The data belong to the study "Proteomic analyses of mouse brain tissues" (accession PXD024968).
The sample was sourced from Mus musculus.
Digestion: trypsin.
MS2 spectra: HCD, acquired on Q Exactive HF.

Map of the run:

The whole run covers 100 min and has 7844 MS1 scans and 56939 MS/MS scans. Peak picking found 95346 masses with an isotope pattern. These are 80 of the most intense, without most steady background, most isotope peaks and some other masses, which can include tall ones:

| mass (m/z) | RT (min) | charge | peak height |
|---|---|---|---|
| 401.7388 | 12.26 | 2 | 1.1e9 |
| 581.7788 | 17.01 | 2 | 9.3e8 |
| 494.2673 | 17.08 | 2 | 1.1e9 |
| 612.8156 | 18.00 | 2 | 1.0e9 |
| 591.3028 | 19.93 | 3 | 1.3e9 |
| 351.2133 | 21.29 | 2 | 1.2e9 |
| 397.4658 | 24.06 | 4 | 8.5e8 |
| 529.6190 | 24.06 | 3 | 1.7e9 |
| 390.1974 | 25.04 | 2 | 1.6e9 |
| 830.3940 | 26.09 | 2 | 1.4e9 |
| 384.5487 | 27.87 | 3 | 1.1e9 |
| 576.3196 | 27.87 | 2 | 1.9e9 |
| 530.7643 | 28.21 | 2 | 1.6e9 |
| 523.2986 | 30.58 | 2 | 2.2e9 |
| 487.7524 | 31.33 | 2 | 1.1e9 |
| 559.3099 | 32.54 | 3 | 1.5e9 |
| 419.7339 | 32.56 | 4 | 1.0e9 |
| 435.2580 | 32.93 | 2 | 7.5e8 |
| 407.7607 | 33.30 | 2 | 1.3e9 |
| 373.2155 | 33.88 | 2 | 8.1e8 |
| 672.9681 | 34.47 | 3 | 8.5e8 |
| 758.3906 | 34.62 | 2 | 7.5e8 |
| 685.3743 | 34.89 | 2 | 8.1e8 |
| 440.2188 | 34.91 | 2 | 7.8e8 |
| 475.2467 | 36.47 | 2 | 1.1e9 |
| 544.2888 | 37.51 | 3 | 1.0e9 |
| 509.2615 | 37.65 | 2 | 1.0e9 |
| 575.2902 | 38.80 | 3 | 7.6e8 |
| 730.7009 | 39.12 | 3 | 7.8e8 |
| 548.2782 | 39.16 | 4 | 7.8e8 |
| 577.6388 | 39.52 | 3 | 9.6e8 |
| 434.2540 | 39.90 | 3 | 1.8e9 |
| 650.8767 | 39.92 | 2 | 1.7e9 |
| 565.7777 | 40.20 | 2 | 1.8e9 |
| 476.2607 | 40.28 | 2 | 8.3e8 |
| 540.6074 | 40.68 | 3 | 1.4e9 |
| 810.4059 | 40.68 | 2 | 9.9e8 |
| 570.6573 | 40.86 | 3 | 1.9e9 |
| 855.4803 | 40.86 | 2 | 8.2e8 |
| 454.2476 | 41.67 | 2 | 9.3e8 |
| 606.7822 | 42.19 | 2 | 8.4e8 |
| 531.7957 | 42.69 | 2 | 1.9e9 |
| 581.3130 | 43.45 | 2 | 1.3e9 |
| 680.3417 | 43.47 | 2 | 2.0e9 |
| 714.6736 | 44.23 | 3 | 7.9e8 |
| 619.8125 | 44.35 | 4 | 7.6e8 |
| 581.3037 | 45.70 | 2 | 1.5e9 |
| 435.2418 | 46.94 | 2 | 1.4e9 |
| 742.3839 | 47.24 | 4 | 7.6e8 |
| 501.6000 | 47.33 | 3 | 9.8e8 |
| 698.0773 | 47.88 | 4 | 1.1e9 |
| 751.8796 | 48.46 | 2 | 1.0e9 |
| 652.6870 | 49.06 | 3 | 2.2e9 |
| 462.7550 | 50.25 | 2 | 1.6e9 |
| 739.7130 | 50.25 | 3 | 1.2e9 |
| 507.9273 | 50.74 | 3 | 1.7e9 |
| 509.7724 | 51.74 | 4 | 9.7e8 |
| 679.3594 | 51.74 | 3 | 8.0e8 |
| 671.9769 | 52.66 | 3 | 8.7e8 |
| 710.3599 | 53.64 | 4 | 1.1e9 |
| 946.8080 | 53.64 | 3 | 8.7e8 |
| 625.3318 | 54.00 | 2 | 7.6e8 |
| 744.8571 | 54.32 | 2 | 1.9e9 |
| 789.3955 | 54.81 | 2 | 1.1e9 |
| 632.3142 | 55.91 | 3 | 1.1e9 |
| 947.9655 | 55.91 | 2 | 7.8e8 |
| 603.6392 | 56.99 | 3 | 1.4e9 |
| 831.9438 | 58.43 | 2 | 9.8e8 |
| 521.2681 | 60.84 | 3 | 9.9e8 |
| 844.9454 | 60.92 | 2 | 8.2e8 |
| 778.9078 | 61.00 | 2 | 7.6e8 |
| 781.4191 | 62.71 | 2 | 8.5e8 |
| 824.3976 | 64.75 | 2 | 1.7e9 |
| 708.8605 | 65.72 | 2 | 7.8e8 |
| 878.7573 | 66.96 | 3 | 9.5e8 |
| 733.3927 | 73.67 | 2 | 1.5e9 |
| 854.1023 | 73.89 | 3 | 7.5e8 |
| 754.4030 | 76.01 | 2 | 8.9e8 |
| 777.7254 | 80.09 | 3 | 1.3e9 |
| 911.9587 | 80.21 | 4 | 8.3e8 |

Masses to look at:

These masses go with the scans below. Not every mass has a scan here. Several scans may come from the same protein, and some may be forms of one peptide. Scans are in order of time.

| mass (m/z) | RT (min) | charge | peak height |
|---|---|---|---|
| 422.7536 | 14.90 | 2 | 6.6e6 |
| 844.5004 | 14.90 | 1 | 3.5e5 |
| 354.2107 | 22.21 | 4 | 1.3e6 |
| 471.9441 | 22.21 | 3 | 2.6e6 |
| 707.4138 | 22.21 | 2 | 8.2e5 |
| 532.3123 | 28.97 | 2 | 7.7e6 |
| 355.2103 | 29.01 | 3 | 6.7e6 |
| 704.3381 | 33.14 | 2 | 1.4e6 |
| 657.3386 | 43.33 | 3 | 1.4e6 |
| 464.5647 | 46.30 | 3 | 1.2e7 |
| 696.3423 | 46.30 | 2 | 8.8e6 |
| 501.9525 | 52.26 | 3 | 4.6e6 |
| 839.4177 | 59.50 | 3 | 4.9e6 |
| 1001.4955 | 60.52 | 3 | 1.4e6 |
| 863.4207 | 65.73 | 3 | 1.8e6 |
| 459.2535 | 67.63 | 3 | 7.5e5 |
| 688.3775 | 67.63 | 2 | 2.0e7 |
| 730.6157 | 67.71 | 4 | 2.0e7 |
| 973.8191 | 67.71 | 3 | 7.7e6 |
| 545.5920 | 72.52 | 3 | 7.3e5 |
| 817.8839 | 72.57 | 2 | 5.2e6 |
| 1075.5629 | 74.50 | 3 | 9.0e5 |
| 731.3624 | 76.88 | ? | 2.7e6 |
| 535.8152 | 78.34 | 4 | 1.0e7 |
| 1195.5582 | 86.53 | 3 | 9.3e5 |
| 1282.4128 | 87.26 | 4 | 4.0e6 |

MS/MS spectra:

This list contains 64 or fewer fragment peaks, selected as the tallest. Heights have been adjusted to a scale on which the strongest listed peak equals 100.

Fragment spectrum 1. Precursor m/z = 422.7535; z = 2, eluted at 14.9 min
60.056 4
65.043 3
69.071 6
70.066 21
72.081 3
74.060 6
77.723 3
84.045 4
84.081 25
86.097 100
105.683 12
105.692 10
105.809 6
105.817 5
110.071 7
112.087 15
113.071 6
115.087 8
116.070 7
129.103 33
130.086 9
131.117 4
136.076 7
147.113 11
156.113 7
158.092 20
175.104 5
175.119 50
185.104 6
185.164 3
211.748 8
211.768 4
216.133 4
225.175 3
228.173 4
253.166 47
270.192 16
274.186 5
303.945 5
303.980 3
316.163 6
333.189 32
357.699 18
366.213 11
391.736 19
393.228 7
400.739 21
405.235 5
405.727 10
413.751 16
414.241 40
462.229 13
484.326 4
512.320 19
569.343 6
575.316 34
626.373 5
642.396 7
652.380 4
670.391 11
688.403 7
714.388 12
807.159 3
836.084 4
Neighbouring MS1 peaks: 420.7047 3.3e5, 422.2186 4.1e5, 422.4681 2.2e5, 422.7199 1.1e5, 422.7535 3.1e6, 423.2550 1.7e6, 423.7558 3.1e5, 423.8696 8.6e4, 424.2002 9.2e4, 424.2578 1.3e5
Peptide call: IRIEGTR 0.99
From: Titin (Ttn, A2ASS6)
Assignments: 175.119 = y1, 333.189 = y3, 462.229 = y4, 575.316 = y5, 366.213 = y6++, 270.192 = b2, 512.320 = b4, 569.343 = b5, 670.391 = b6, 158.092 = y1-NH3, 316.163 = y3-NH3, 714.388 = y6-NH3, 357.699 = y6-NH3++, 253.166 = b2-NH3, 652.380 = b6-H2O, 484.326 = a4, 642.396 = a6, 413.751 = precursor-H2O++, 414.241 = precursor-NH3++, 74.060 = immonium T, 84.045 = immonium E-H2O, 86.097 = immonium L/I, 112.087 = immonium R-NH3

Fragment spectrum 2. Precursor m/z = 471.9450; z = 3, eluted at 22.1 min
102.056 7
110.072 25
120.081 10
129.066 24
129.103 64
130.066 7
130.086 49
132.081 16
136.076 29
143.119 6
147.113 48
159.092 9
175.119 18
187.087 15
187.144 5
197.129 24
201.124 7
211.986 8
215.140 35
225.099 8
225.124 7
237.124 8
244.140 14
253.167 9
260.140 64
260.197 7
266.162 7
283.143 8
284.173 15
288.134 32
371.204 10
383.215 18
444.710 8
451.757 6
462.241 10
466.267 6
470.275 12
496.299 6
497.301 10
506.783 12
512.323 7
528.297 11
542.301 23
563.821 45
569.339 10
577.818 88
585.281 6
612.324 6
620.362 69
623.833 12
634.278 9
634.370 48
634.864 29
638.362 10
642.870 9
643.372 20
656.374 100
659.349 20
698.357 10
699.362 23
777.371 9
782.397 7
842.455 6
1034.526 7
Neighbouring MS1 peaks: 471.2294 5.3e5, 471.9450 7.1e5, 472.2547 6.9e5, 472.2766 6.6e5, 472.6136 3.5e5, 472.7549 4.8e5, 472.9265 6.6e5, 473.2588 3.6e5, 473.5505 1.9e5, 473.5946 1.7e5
Peptide call: IRIEGTRGEAALK 0.99
From: Titin (Ttn, A2ASS6)
Assignments: 147.113 = y1, 260.197 = y2, 266.162 = y5++, 451.757 = y9++, 512.323 = b4, 569.339 = b5, 506.783 = b9++, 542.301 = b10++, 577.818 = b11++, 634.370 = b12++, 129.103 = y1-H2O, 130.086 = y1-NH3, 563.821 = y11-H2O++, 253.167 = b2-NH3, 466.267 = precursor-NH3+++, 102.056 = immonium E
Probable co-eluting peptide: TWSVVSHK [z=2] - 284.173 = y2, 288.134 = b2, 371.204 = y3, 470.275 = y4, 656.374 = y6, 842.455 = y7

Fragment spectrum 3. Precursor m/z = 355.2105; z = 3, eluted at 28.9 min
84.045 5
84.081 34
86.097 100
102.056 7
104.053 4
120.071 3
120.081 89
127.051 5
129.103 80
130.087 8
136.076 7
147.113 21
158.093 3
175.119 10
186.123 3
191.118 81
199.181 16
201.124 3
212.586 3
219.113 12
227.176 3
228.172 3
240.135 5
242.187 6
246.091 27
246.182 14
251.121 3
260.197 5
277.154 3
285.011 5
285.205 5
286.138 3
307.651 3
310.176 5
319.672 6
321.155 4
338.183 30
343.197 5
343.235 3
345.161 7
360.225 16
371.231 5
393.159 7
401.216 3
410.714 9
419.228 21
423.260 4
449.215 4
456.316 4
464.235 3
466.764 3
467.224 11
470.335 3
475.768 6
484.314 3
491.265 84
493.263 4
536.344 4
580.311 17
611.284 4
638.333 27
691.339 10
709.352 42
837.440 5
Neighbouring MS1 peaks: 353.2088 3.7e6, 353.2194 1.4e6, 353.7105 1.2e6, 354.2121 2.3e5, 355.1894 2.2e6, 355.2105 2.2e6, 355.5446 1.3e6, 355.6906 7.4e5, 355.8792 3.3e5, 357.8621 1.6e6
Peptide call: LIKEIEYR 0.99
From: Titin (Ttn, A2ASS6)
Assignments: 175.119 = y1, 338.183 = y2, 467.224 = y3, 580.311 = y4, 709.352 = y5, 837.440 = y6, 419.228 = y6++, 475.768 = y7++, 227.176 = b2, 484.314 = b4, 158.093 = y1-NH3, 321.155 = y2-NH3, 449.215 = y3-H2O, 691.339 = y5-H2O, 410.714 = y6-NH3++, 466.764 = y7-H2O++, 199.181 = a2, 456.316 = a4, 371.231 = IKE internal, 84.045 = immonium E-H2O, 84.081 = immonium K-NH3, 86.097 = immonium L/I, 102.056 = immonium E, 136.076 = immonium Y

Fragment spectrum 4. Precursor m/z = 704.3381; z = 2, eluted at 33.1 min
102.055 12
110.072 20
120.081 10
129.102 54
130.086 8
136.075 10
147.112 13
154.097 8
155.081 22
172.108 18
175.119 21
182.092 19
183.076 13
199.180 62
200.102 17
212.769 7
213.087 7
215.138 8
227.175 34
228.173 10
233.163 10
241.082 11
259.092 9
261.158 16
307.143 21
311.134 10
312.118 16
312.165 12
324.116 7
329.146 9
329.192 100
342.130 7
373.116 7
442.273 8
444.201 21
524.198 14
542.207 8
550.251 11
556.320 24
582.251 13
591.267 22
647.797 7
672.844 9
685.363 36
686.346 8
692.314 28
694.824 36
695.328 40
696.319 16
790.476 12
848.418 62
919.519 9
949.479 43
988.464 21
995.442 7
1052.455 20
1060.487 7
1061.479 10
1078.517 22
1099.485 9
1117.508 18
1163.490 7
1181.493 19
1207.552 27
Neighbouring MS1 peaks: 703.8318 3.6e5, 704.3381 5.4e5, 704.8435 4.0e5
Peptide call: ILEGM[Oxidation]GVTFHC[Carbamidomethyl]K 0.99
From: Titin (Ttn, A2ASS6)
Assignments: 147.112 = y1, 307.143 = y2, 444.201 = y3, 591.267 = y4, 692.314 = y5, 848.418 = y7, 995.442 = y8, 1052.455 = y9, 1181.493 = y10, 647.797 = y11++, 227.175 = b2, 129.102 = y1-H2O, 130.086 = y1-NH3, 988.464 = y9-CH4SO, 1117.508 = y10-CH4SO, 1163.490 = y10-H2O, 582.251 = y10-H2O++, 199.180 = a2, 695.328 = precursor-H2O++, 102.055 = immonium E, 110.072 = immonium H, 120.081 = immonium F
Probable co-eluting peptide: QAEETYENIPGR [z=2] - 175.119 = y1, 200.102 = b2, 329.146 = b3, 329.192 = y3, 442.273 = y4, 556.320 = y5, 685.363 = y6, 1078.517 = y9, 1207.552 = y10

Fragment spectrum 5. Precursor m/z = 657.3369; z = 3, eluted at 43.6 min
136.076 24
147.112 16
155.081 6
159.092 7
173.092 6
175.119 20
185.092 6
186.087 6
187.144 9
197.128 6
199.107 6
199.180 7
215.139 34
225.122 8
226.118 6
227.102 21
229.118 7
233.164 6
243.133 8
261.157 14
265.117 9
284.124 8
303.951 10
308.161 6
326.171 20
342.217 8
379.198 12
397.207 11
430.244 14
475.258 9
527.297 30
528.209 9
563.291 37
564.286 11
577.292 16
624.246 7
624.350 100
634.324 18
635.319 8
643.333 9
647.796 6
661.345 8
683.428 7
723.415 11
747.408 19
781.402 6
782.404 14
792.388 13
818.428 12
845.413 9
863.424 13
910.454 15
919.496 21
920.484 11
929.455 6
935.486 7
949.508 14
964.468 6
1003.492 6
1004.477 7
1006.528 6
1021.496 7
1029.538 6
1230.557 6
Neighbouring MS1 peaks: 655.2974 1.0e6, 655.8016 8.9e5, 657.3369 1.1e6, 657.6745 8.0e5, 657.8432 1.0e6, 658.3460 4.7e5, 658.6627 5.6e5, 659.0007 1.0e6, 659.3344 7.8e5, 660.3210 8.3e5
Peptide call: KTQTTTMATGPEVPPPWK 0.99
From: Titin (Ttn, A2ASS6)
Assignments: 147.112 = y1, 430.244 = y3, 527.297 = y4, 624.350 = y5, 723.415 = y6, 949.508 = y8, 475.258 = y8++, 1006.528 = y9, 661.345 = b6, 792.388 = b7, 863.424 = b8, 964.468 = b9, 1021.496 = b10, 643.333 = b6-H2O, 845.413 = b8-H2O, 1003.492 = b10-H2O, 1004.477 = b10-NH3, 1230.557 = b12-NH3, 284.124 = GPE internal, 308.161 = PEV-H2O internal, 326.171 = PEV internal, 159.092 = immonium W

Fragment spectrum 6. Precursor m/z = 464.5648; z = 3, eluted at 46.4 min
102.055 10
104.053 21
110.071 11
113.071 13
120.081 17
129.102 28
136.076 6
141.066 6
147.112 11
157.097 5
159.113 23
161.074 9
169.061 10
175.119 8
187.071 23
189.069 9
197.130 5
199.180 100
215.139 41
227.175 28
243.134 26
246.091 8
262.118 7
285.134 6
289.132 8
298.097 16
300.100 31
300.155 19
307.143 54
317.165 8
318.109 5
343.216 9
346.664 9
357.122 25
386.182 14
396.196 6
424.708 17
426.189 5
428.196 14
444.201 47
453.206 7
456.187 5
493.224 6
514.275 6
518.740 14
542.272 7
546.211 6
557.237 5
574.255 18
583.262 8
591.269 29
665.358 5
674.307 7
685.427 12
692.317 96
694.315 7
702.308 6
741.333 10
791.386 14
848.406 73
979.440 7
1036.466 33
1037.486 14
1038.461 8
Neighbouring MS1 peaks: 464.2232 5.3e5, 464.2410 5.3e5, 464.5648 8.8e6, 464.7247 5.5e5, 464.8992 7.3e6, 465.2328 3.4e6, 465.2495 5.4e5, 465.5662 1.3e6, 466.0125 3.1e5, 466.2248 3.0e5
Relative to scan 4, the neutral mass is about 15.99 Da lighter. The peaks in common include that scan's b2, y1, y2, y3, y4, y5 and y7. Shifted by that mass: scan 4's y8 to 979.440, y9 to 1036.466.
Peptide call: ILEGMGVTFHC[Carbamidomethyl]K 0.99
From: Titin (Ttn, A2ASS6)
Assignments: 147.112 = y1, 307.143 = y2, 444.201 = y3, 591.269 = y4, 692.317 = y5, 346.664 = y5++, 791.386 = y6, 396.196 = y6++, 848.406 = y7, 424.708 = y7++, 979.440 = y8, 1036.466 = y9, 518.740 = y9++, 583.262 = y10++, 227.175 = b2, 129.102 = y1-H2O, 289.132 = y2-H2O, 426.189 = y3-H2O, 674.307 = y5-H2O, 199.180 = a2, 157.097 = GV internal, 161.074 = GM-CO internal, 169.061 = EG-H2O internal, 187.071 = EG internal, 189.069 = GM internal, 215.139 = LE-CO internal, 243.134 = LE internal, 246.091 = GMG internal, 285.134 = FH internal, 298.097 = HC[Carbamidomethyl] internal, 300.100 = EGM-H2O internal, 300.155 = LEG internal, 318.109 = EGM internal, 386.182 = TFH internal, 546.211 = TFHC[Carbamidomethyl] internal, 102.055 = immonium E, 104.053 = immonium M, 110.071 = immonium H, 120.081 = immonium F

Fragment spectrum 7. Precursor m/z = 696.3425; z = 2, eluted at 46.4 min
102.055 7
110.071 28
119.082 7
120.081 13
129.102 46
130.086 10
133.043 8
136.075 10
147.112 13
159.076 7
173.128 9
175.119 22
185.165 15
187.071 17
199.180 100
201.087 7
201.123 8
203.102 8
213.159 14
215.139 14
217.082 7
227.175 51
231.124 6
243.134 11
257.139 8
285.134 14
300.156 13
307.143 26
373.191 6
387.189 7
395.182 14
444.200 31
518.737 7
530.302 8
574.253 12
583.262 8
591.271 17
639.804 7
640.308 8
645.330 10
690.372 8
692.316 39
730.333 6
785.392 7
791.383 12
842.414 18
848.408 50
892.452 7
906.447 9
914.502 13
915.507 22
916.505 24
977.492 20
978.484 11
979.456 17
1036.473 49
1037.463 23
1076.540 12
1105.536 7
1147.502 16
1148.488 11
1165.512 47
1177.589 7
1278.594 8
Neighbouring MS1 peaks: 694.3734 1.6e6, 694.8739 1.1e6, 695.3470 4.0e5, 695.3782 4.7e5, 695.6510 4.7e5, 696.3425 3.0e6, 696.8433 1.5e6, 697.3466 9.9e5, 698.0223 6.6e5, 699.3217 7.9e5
Same neutral mass as scan 6, at another charge and at about the same time. Recurring here: scan 6's y4, y5, y6, y7, y8, y9, y9++ and y10++.
Peptide call: ILEGMGVTFHC[Carbamidomethyl]K 0.99
From: Titin (Ttn, A2ASS6)
Assignments: 147.112 = y1, 307.143 = y2, 444.200 = y3, 591.271 = y4, 692.316 = y5, 791.383 = y6, 848.408 = y7, 979.456 = y8, 1036.473 = y9, 518.737 = y9++, 1165.512 = y10, 583.262 = y10++, 1278.594 = y11, 639.804 = y11++, 227.175 = b2, 129.102 = y1-H2O, 130.086 = y1-NH3, 387.189 = y6-H2O++, 1147.502 = y10-H2O, 1148.488 = y10-NH3, 199.180 = a2, 159.076 = EG-CO internal, 173.128 = VT-CO internal, 187.071 = EG internal, 201.123 = VT internal, 215.139 = LE-CO internal, 243.134 = LE internal, 257.139 = FH-CO internal, 285.134 = FH internal, 300.156 = LEG internal, 102.055 = immonium E, 110.071 = immonium H, 120.081 = immonium F, 133.043 = immonium C(cam), 640.308 = y11++ isotope

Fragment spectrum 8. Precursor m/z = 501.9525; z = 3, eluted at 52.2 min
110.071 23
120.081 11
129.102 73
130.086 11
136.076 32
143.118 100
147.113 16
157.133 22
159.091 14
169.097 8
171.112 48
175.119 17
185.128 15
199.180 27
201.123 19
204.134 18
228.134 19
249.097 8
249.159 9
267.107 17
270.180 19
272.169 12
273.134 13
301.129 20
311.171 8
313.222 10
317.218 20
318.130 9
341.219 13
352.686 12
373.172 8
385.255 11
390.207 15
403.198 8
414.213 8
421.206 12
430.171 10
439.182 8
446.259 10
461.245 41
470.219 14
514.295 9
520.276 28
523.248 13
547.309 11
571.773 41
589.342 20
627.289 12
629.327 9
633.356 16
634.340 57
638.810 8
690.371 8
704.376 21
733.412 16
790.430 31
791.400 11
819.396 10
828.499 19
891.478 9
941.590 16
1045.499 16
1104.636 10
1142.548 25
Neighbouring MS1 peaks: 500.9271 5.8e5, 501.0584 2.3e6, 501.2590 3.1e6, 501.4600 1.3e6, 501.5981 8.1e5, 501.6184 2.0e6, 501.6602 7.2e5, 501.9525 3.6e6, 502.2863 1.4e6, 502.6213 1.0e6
Peptide call: AVGIVATTGVSTEIGK via the M+1 peak 0.90
From: Sarcoplasmic/endoplasmic reticulum calcium ATPase 1 (Atp2a1, Q8R429)
Assignments: 147.113 = y1, 204.134 = y2, 317.218 = y3, 446.259 = y4, 547.309 = y5, 634.340 = y6, 733.412 = y7, 790.430 = y8, 891.478 = y9, 171.112 = b2, 228.134 = b3, 341.219 = b4, 129.102 = y1-H2O, 130.086 = y1-NH3, 143.118 = a2, 313.222 = a4, 270.180 = VGI internal, 318.130 = STE internal

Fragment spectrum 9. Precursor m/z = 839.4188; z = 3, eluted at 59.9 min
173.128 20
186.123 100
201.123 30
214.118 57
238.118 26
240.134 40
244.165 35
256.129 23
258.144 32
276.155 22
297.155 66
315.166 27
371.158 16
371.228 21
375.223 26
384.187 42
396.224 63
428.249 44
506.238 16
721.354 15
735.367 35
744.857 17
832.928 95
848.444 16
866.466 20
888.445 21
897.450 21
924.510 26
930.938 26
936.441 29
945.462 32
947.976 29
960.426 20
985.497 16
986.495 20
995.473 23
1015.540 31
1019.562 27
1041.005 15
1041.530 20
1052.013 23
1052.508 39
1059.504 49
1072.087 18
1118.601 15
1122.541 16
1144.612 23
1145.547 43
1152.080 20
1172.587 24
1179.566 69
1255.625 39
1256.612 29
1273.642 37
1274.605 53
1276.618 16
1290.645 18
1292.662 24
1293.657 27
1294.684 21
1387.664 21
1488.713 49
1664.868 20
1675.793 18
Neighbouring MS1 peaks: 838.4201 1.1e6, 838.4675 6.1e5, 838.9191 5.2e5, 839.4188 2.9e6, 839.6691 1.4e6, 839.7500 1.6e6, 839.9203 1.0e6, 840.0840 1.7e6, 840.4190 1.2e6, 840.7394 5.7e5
Peptide call: NVTVIEGESVTLEC[Carbamidomethyl]HISGYPSPK 0.99
From: Titin (Ttn, A2ASS6)
Assignments: 244.165 = y2, 428.249 = y4, 735.367 = y7, 848.444 = y8, 985.497 = y9, 1145.547 = y10, 1274.605 = y11, 1387.664 = y12, 1488.713 = y13, 744.857 = y13++, 930.938 = y17++, 995.473 = y18++, 1052.013 = y19++, 1152.080 = y21++, 214.118 = b2, 315.166 = b3, 297.155 = b3-H2O, 396.224 = b4-H2O, 186.123 = a2, 240.134 = ISG-H2O internal, 258.144 = ISG internal, 1052.508 = y19++ isotope

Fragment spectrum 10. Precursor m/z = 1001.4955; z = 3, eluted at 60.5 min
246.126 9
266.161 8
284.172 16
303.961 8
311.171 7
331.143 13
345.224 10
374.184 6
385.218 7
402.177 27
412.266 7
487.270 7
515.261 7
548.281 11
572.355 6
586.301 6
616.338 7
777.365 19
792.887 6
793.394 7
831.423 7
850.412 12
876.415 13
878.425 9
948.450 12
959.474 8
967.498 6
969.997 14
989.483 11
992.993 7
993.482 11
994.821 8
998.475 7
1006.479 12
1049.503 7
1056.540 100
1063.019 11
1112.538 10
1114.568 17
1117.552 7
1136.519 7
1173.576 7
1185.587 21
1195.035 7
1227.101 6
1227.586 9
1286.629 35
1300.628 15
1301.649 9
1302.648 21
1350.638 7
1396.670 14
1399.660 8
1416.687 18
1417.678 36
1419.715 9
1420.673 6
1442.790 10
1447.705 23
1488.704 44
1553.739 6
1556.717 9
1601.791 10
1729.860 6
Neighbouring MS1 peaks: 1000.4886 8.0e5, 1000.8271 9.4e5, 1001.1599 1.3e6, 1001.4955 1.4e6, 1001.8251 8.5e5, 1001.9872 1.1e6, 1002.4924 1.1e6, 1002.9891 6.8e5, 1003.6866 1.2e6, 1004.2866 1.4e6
Peptide call: VVGRPMPETFWFHNGQQIVNDYTHK via the M+2 peak 0.99
From: Titin (Ttn, A2ASS6)
Assignments: 284.172 = y2, 385.218 = y3, 548.281 = y4, 777.365 = y6, 876.415 = y7, 1117.552 = y9, 1302.648 = y11, 1416.687 = y12, 1553.739 = y13, 412.266 = b4, 967.498 = b9, 1114.568 = b10, 1300.628 = b11, 1447.705 = b12, 792.887 = b13++, 878.425 = b15++, 1006.479 = b17++, 1063.019 = b18++, 1112.538 = b19++, 1227.101 = b21++, 266.161 = y2-H2O, 1399.660 = y12-NH3, 1350.638 = b23-NH3++, 1419.715 = a12, 994.821 = precursor-H2O+++, 402.177 = YTH internal, 793.394 = b13++ isotope, 1417.678 = y12 isotope

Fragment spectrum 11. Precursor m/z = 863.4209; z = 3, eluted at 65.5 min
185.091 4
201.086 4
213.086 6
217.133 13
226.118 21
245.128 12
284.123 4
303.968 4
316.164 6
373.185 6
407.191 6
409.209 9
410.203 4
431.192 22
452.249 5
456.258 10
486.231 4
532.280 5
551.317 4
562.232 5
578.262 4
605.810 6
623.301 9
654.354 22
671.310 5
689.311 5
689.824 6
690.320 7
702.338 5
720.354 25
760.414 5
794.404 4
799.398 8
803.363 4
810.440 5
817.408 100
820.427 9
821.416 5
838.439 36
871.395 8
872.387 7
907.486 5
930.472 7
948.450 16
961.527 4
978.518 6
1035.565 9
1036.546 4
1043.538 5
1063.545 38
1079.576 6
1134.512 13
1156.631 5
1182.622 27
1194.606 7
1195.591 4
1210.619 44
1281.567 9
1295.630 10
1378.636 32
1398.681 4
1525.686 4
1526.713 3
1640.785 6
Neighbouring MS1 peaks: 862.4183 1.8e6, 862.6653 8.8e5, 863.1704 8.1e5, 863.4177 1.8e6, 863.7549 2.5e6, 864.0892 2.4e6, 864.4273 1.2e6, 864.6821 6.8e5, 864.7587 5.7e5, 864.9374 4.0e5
Peptide call: VRAEPTPSPQFPFADMPPPDTYK 0.99
From: Titin (Ttn, A2ASS6)
Assignments: 623.301 = y5, 720.354 = y6, 817.408 = y7, 409.209 = y7++, 948.450 = y8, 1134.512 = y10, 1281.567 = y11, 1378.636 = y12, 689.824 = y12++, 1525.686 = y13, 456.258 = b4, 654.354 = b6, 838.439 = b8, 1063.545 = b10, 532.280 = b10++, 1210.619 = b11, 605.810 = b11++, 1640.785 = b15, 702.338 = y6-H2O, 799.398 = y7-H2O, 820.427 = b8-H2O, 821.416 = b8-NH3, 810.440 = a8, 1182.622 = a11, 185.091 = PS internal, 201.086 = AE internal, 213.086 = PD internal, 217.133 = FP-CO internal, 226.118 = PQ internal, 245.128 = FP internal, 316.164 = PFA internal, 373.185 = PQF internal, 407.191 = PPPD internal, 410.203 = PSPQ internal, 431.192 = PFAD internal, 562.232 = PFADM internal, 690.320 = y12++ isotope

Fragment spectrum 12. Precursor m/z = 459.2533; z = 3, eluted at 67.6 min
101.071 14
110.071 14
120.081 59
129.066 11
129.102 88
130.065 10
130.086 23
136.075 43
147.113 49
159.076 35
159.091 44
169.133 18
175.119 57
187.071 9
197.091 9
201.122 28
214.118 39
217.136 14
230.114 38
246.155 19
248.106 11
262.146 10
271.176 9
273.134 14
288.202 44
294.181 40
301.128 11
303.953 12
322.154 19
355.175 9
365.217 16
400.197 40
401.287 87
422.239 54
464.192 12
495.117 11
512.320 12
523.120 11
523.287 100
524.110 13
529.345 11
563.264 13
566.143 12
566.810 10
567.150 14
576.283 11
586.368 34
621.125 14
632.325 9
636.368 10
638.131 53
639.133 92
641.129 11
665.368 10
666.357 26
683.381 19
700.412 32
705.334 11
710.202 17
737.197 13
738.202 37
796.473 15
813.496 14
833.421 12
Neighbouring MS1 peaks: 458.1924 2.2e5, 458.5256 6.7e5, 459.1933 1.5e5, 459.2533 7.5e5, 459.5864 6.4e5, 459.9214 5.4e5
Peptide call: VNWYLNGQLIR 0.99
From: Titin (Ttn, A2ASS6)
Assignments: 175.119 = y1, 288.202 = y2, 401.287 = y3, 529.345 = y4, 586.368 = y5, 700.412 = y6, 813.496 = y7, 214.118 = b2, 400.197 = b3, 563.264 = b4, 271.176 = y2-NH3, 512.320 = y4-NH3, 683.381 = y6-NH3, 796.473 = y7-NH3, 197.091 = b2-NH3, 464.192 = NWY internal, 101.071 = immonium Q, 136.075 = immonium Y, 159.091 = immonium W

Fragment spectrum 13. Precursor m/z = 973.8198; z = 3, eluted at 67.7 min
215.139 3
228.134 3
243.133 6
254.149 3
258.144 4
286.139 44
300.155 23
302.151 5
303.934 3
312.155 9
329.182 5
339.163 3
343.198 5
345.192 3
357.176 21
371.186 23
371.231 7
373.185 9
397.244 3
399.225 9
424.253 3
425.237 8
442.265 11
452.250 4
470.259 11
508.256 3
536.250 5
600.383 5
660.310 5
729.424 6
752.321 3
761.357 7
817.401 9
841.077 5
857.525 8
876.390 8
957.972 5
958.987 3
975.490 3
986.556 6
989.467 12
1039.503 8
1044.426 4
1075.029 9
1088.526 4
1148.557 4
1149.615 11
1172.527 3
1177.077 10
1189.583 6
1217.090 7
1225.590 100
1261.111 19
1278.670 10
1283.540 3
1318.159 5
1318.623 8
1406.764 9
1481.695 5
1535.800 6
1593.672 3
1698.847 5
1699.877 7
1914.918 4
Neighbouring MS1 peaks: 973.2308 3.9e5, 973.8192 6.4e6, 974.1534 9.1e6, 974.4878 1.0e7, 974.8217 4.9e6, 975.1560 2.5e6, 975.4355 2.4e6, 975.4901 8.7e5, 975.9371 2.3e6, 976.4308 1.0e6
Peptide call: VGEIAPGFAYSEYEKEYEKEQALIR 0.99
From: Titin (Ttn, A2ASS6)
Assignments: 600.383 = y5, 729.424 = y6, 857.525 = y7, 986.556 = y8, 1149.615 = y9, 1278.670 = y10, 1406.764 = y11, 1535.800 = y12, 1698.847 = y13, 1914.918 = y15, 957.972 = y15++, 1039.503 = y16++, 1075.029 = y17++, 1148.557 = y18++, 1177.077 = y19++, 1225.590 = y20++, 1261.111 = y21++, 286.139 = b3, 399.225 = b4, 470.259 = b5, 1217.090 = y20-NH3++, 452.250 = b5-H2O, 258.144 = a3, 371.231 = a4, 442.265 = a5, 215.139 = EI-CO internal, 243.133 = EI internal, 300.155 = GEI internal, 302.151 = PGF internal, 373.185 = APGF internal, 536.250 = PGFAY internal

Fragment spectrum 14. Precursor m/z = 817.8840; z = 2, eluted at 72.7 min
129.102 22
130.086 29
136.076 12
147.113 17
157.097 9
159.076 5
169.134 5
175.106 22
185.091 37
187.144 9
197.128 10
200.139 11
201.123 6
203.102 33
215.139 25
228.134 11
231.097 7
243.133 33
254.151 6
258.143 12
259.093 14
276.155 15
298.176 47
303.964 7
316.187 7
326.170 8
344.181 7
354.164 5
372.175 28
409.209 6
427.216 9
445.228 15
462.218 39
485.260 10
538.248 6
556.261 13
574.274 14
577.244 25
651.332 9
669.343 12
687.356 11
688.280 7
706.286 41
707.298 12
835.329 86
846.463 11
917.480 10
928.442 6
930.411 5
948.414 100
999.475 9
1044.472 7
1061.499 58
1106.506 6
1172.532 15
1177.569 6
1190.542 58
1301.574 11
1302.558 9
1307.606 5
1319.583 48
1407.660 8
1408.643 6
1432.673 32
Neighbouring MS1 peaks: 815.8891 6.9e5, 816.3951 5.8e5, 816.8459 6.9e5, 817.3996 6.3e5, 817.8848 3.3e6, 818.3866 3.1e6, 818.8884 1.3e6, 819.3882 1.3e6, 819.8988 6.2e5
Peptide call: TTLEELLEEDGEEK 0.99
From: Titin (Ttn, A2ASS6)
Assignments: 147.113 = y1, 276.155 = y2, 462.218 = y4, 577.244 = y5, 706.286 = y6, 835.329 = y7, 948.414 = y8, 1061.499 = y9, 1190.542 = y10, 1319.583 = y11, 1432.673 = y12, 203.102 = b2, 316.187 = b3, 445.228 = b4, 574.274 = b5, 687.356 = b6, 129.102 = y1-H2O, 130.086 = y1-NH3, 258.143 = y2-H2O, 688.280 = y6-H2O, 930.411 = y8-H2O, 1044.472 = y9-NH3, 1172.532 = y10-H2O, 1301.574 = y11-H2O, 1302.558 = y11-NH3, 185.091 = b2-H2O, 298.176 = b3-H2O, 427.216 = b4-H2O, 556.261 = b5-H2O, 669.343 = b6-H2O, 175.106 = a2, 187.144 = TL-CO internal, 197.128 = TL-H2O internal, 215.139 = TL internal, 231.097 = EE-CO internal, 243.133 = LE internal, 259.093 = EE internal, 326.170 = TLE-H2O internal, 344.181 = TLE internal, 354.164 = LEE-H2O internal, 372.175 = LEE internal, 485.260 = LEEL internal

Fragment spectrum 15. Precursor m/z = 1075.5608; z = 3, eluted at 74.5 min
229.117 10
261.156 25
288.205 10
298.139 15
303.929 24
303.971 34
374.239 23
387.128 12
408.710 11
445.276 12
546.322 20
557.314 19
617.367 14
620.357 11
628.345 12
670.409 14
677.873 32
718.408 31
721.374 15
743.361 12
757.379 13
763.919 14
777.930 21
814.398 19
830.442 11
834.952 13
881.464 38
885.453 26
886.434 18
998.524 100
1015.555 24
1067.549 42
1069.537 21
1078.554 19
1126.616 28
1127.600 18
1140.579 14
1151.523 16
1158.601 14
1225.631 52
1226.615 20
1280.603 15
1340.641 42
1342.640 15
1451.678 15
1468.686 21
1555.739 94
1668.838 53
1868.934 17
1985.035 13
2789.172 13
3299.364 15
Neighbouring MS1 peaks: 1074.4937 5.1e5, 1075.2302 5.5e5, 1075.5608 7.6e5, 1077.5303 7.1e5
Peptide call: IEGTRGEAALKIDSIISQDSAWYTATAINK via the M+2 peak 0.99
From: Titin (Ttn, A2ASS6)
Assignments: 261.156 = y2, 374.239 = y3, 445.276 = y4, 546.322 = y5, 617.367 = y6, 718.408 = y7, 881.464 = y8, 1067.549 = y9, 1225.631 = y11, 1340.641 = y12, 1468.686 = y13, 1555.739 = y14, 1668.838 = y15, 1868.934 = y17, 557.314 = b5, 743.361 = b7, 814.398 = b8, 885.453 = b9, 998.524 = b10, 1126.616 = b11, 620.357 = b12++, 677.873 = b13++, 721.374 = b14++, 777.930 = b15++, 1078.554 = b21++, 1451.678 = y13-NH3, 1069.537 = b21-H2O++, 229.117 = ID internal

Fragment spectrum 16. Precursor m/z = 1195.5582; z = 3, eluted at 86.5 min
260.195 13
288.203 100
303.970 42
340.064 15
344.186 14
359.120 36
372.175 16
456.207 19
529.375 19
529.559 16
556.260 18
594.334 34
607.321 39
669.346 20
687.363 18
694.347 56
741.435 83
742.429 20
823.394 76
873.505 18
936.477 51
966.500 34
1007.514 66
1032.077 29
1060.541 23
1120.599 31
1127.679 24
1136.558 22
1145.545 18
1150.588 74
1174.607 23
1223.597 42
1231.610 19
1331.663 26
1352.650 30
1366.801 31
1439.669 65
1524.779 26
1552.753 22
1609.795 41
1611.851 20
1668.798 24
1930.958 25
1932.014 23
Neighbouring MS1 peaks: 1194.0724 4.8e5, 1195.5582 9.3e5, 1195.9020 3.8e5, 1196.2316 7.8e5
Peptide call: TTLEELLEEDGEEKMAVDISESEAIESGFDIR 0.90
From: Titin (Ttn, A2ASS6)
Assignments: 288.203 = y2, 607.321 = y5, 694.347 = y6, 823.394 = y7, 936.477 = y8, 1007.514 = y9, 1136.558 = y10, 1223.597 = y11, 1352.650 = y12, 1439.669 = y13, 1552.753 = y14, 687.363 = b6, 556.260 = b5-H2O, 669.346 = b6-H2O, 372.175 = LEE internal

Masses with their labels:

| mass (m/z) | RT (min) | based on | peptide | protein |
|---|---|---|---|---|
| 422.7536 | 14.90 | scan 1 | IRIEGTR | Ttn |
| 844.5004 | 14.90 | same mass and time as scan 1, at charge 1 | IRIEGTR | Ttn |
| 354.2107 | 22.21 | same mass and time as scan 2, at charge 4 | IRIEGTRGEAALK | Ttn |
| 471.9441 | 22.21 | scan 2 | IRIEGTRGEAALK | Ttn |
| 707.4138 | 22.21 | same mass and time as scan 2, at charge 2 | IRIEGTRGEAALK | Ttn |
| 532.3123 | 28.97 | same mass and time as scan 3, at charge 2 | LIKEIEYR | Ttn |
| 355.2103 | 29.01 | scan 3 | LIKEIEYR | Ttn |
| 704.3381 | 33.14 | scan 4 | ILEGM[Oxidation]GVTFHC[Carbamidomethyl]K | Ttn |
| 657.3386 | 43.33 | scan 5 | KTQTTTMATGPEVPPPWK | Ttn |
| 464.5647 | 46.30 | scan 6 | ILEGMGVTFHC[Carbamidomethyl]K | Ttn |
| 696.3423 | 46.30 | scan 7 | ILEGMGVTFHC[Carbamidomethyl]K | Ttn |
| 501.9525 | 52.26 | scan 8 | AVGIVATTGVSTEIGK via the M+1 peak | Atp2a1 |
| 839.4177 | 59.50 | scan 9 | NVTVIEGESVTLEC[Carbamidomethyl]HISGYPSPK | Ttn |
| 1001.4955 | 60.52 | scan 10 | VVGRPMPETFWFHNGQQIVNDYTHK via the M+2 peak | Ttn |
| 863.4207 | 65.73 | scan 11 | VRAEPTPSPQFPFADMPPPDTYK | Ttn |
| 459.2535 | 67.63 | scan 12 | VNWYLNGQLIR | Ttn |
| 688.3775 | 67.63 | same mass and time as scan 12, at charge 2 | VNWYLNGQLIR | Ttn |
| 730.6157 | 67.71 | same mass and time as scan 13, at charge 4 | VGEIAPGFAYSEYEKEYEKEQALIR | Ttn |
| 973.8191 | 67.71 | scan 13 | VGEIAPGFAYSEYEKEYEKEQALIR | Ttn |
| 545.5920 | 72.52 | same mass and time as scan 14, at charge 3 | TTLEELLEEDGEEK | Ttn |
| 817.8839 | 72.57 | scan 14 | TTLEELLEEDGEEK | Ttn |
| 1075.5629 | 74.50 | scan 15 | IEGTRGEAALKIDSIISQDSAWYTATAINK via the M+2 peak | Ttn |
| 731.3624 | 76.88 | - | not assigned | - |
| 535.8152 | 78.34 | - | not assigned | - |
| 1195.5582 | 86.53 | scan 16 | TTLEELLEEDGEEKMAVDISESEAIESGFDIR | Ttn |
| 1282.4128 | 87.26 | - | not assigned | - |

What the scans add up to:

- Scans 1, 2, 3, 4, 5, 6, 7, 9, 10, 11, 12, 13, 14, 15 and 16: 13 peptides of Titin (Ttn, A2ASS6). These scans cover residues 328-345, 872-894, 954-976, 1204-1228, 1256-1263, 1267-1298, 1304-1315, 1486-1510, 1610-1641 and 1878-1888 of its 35213 residues.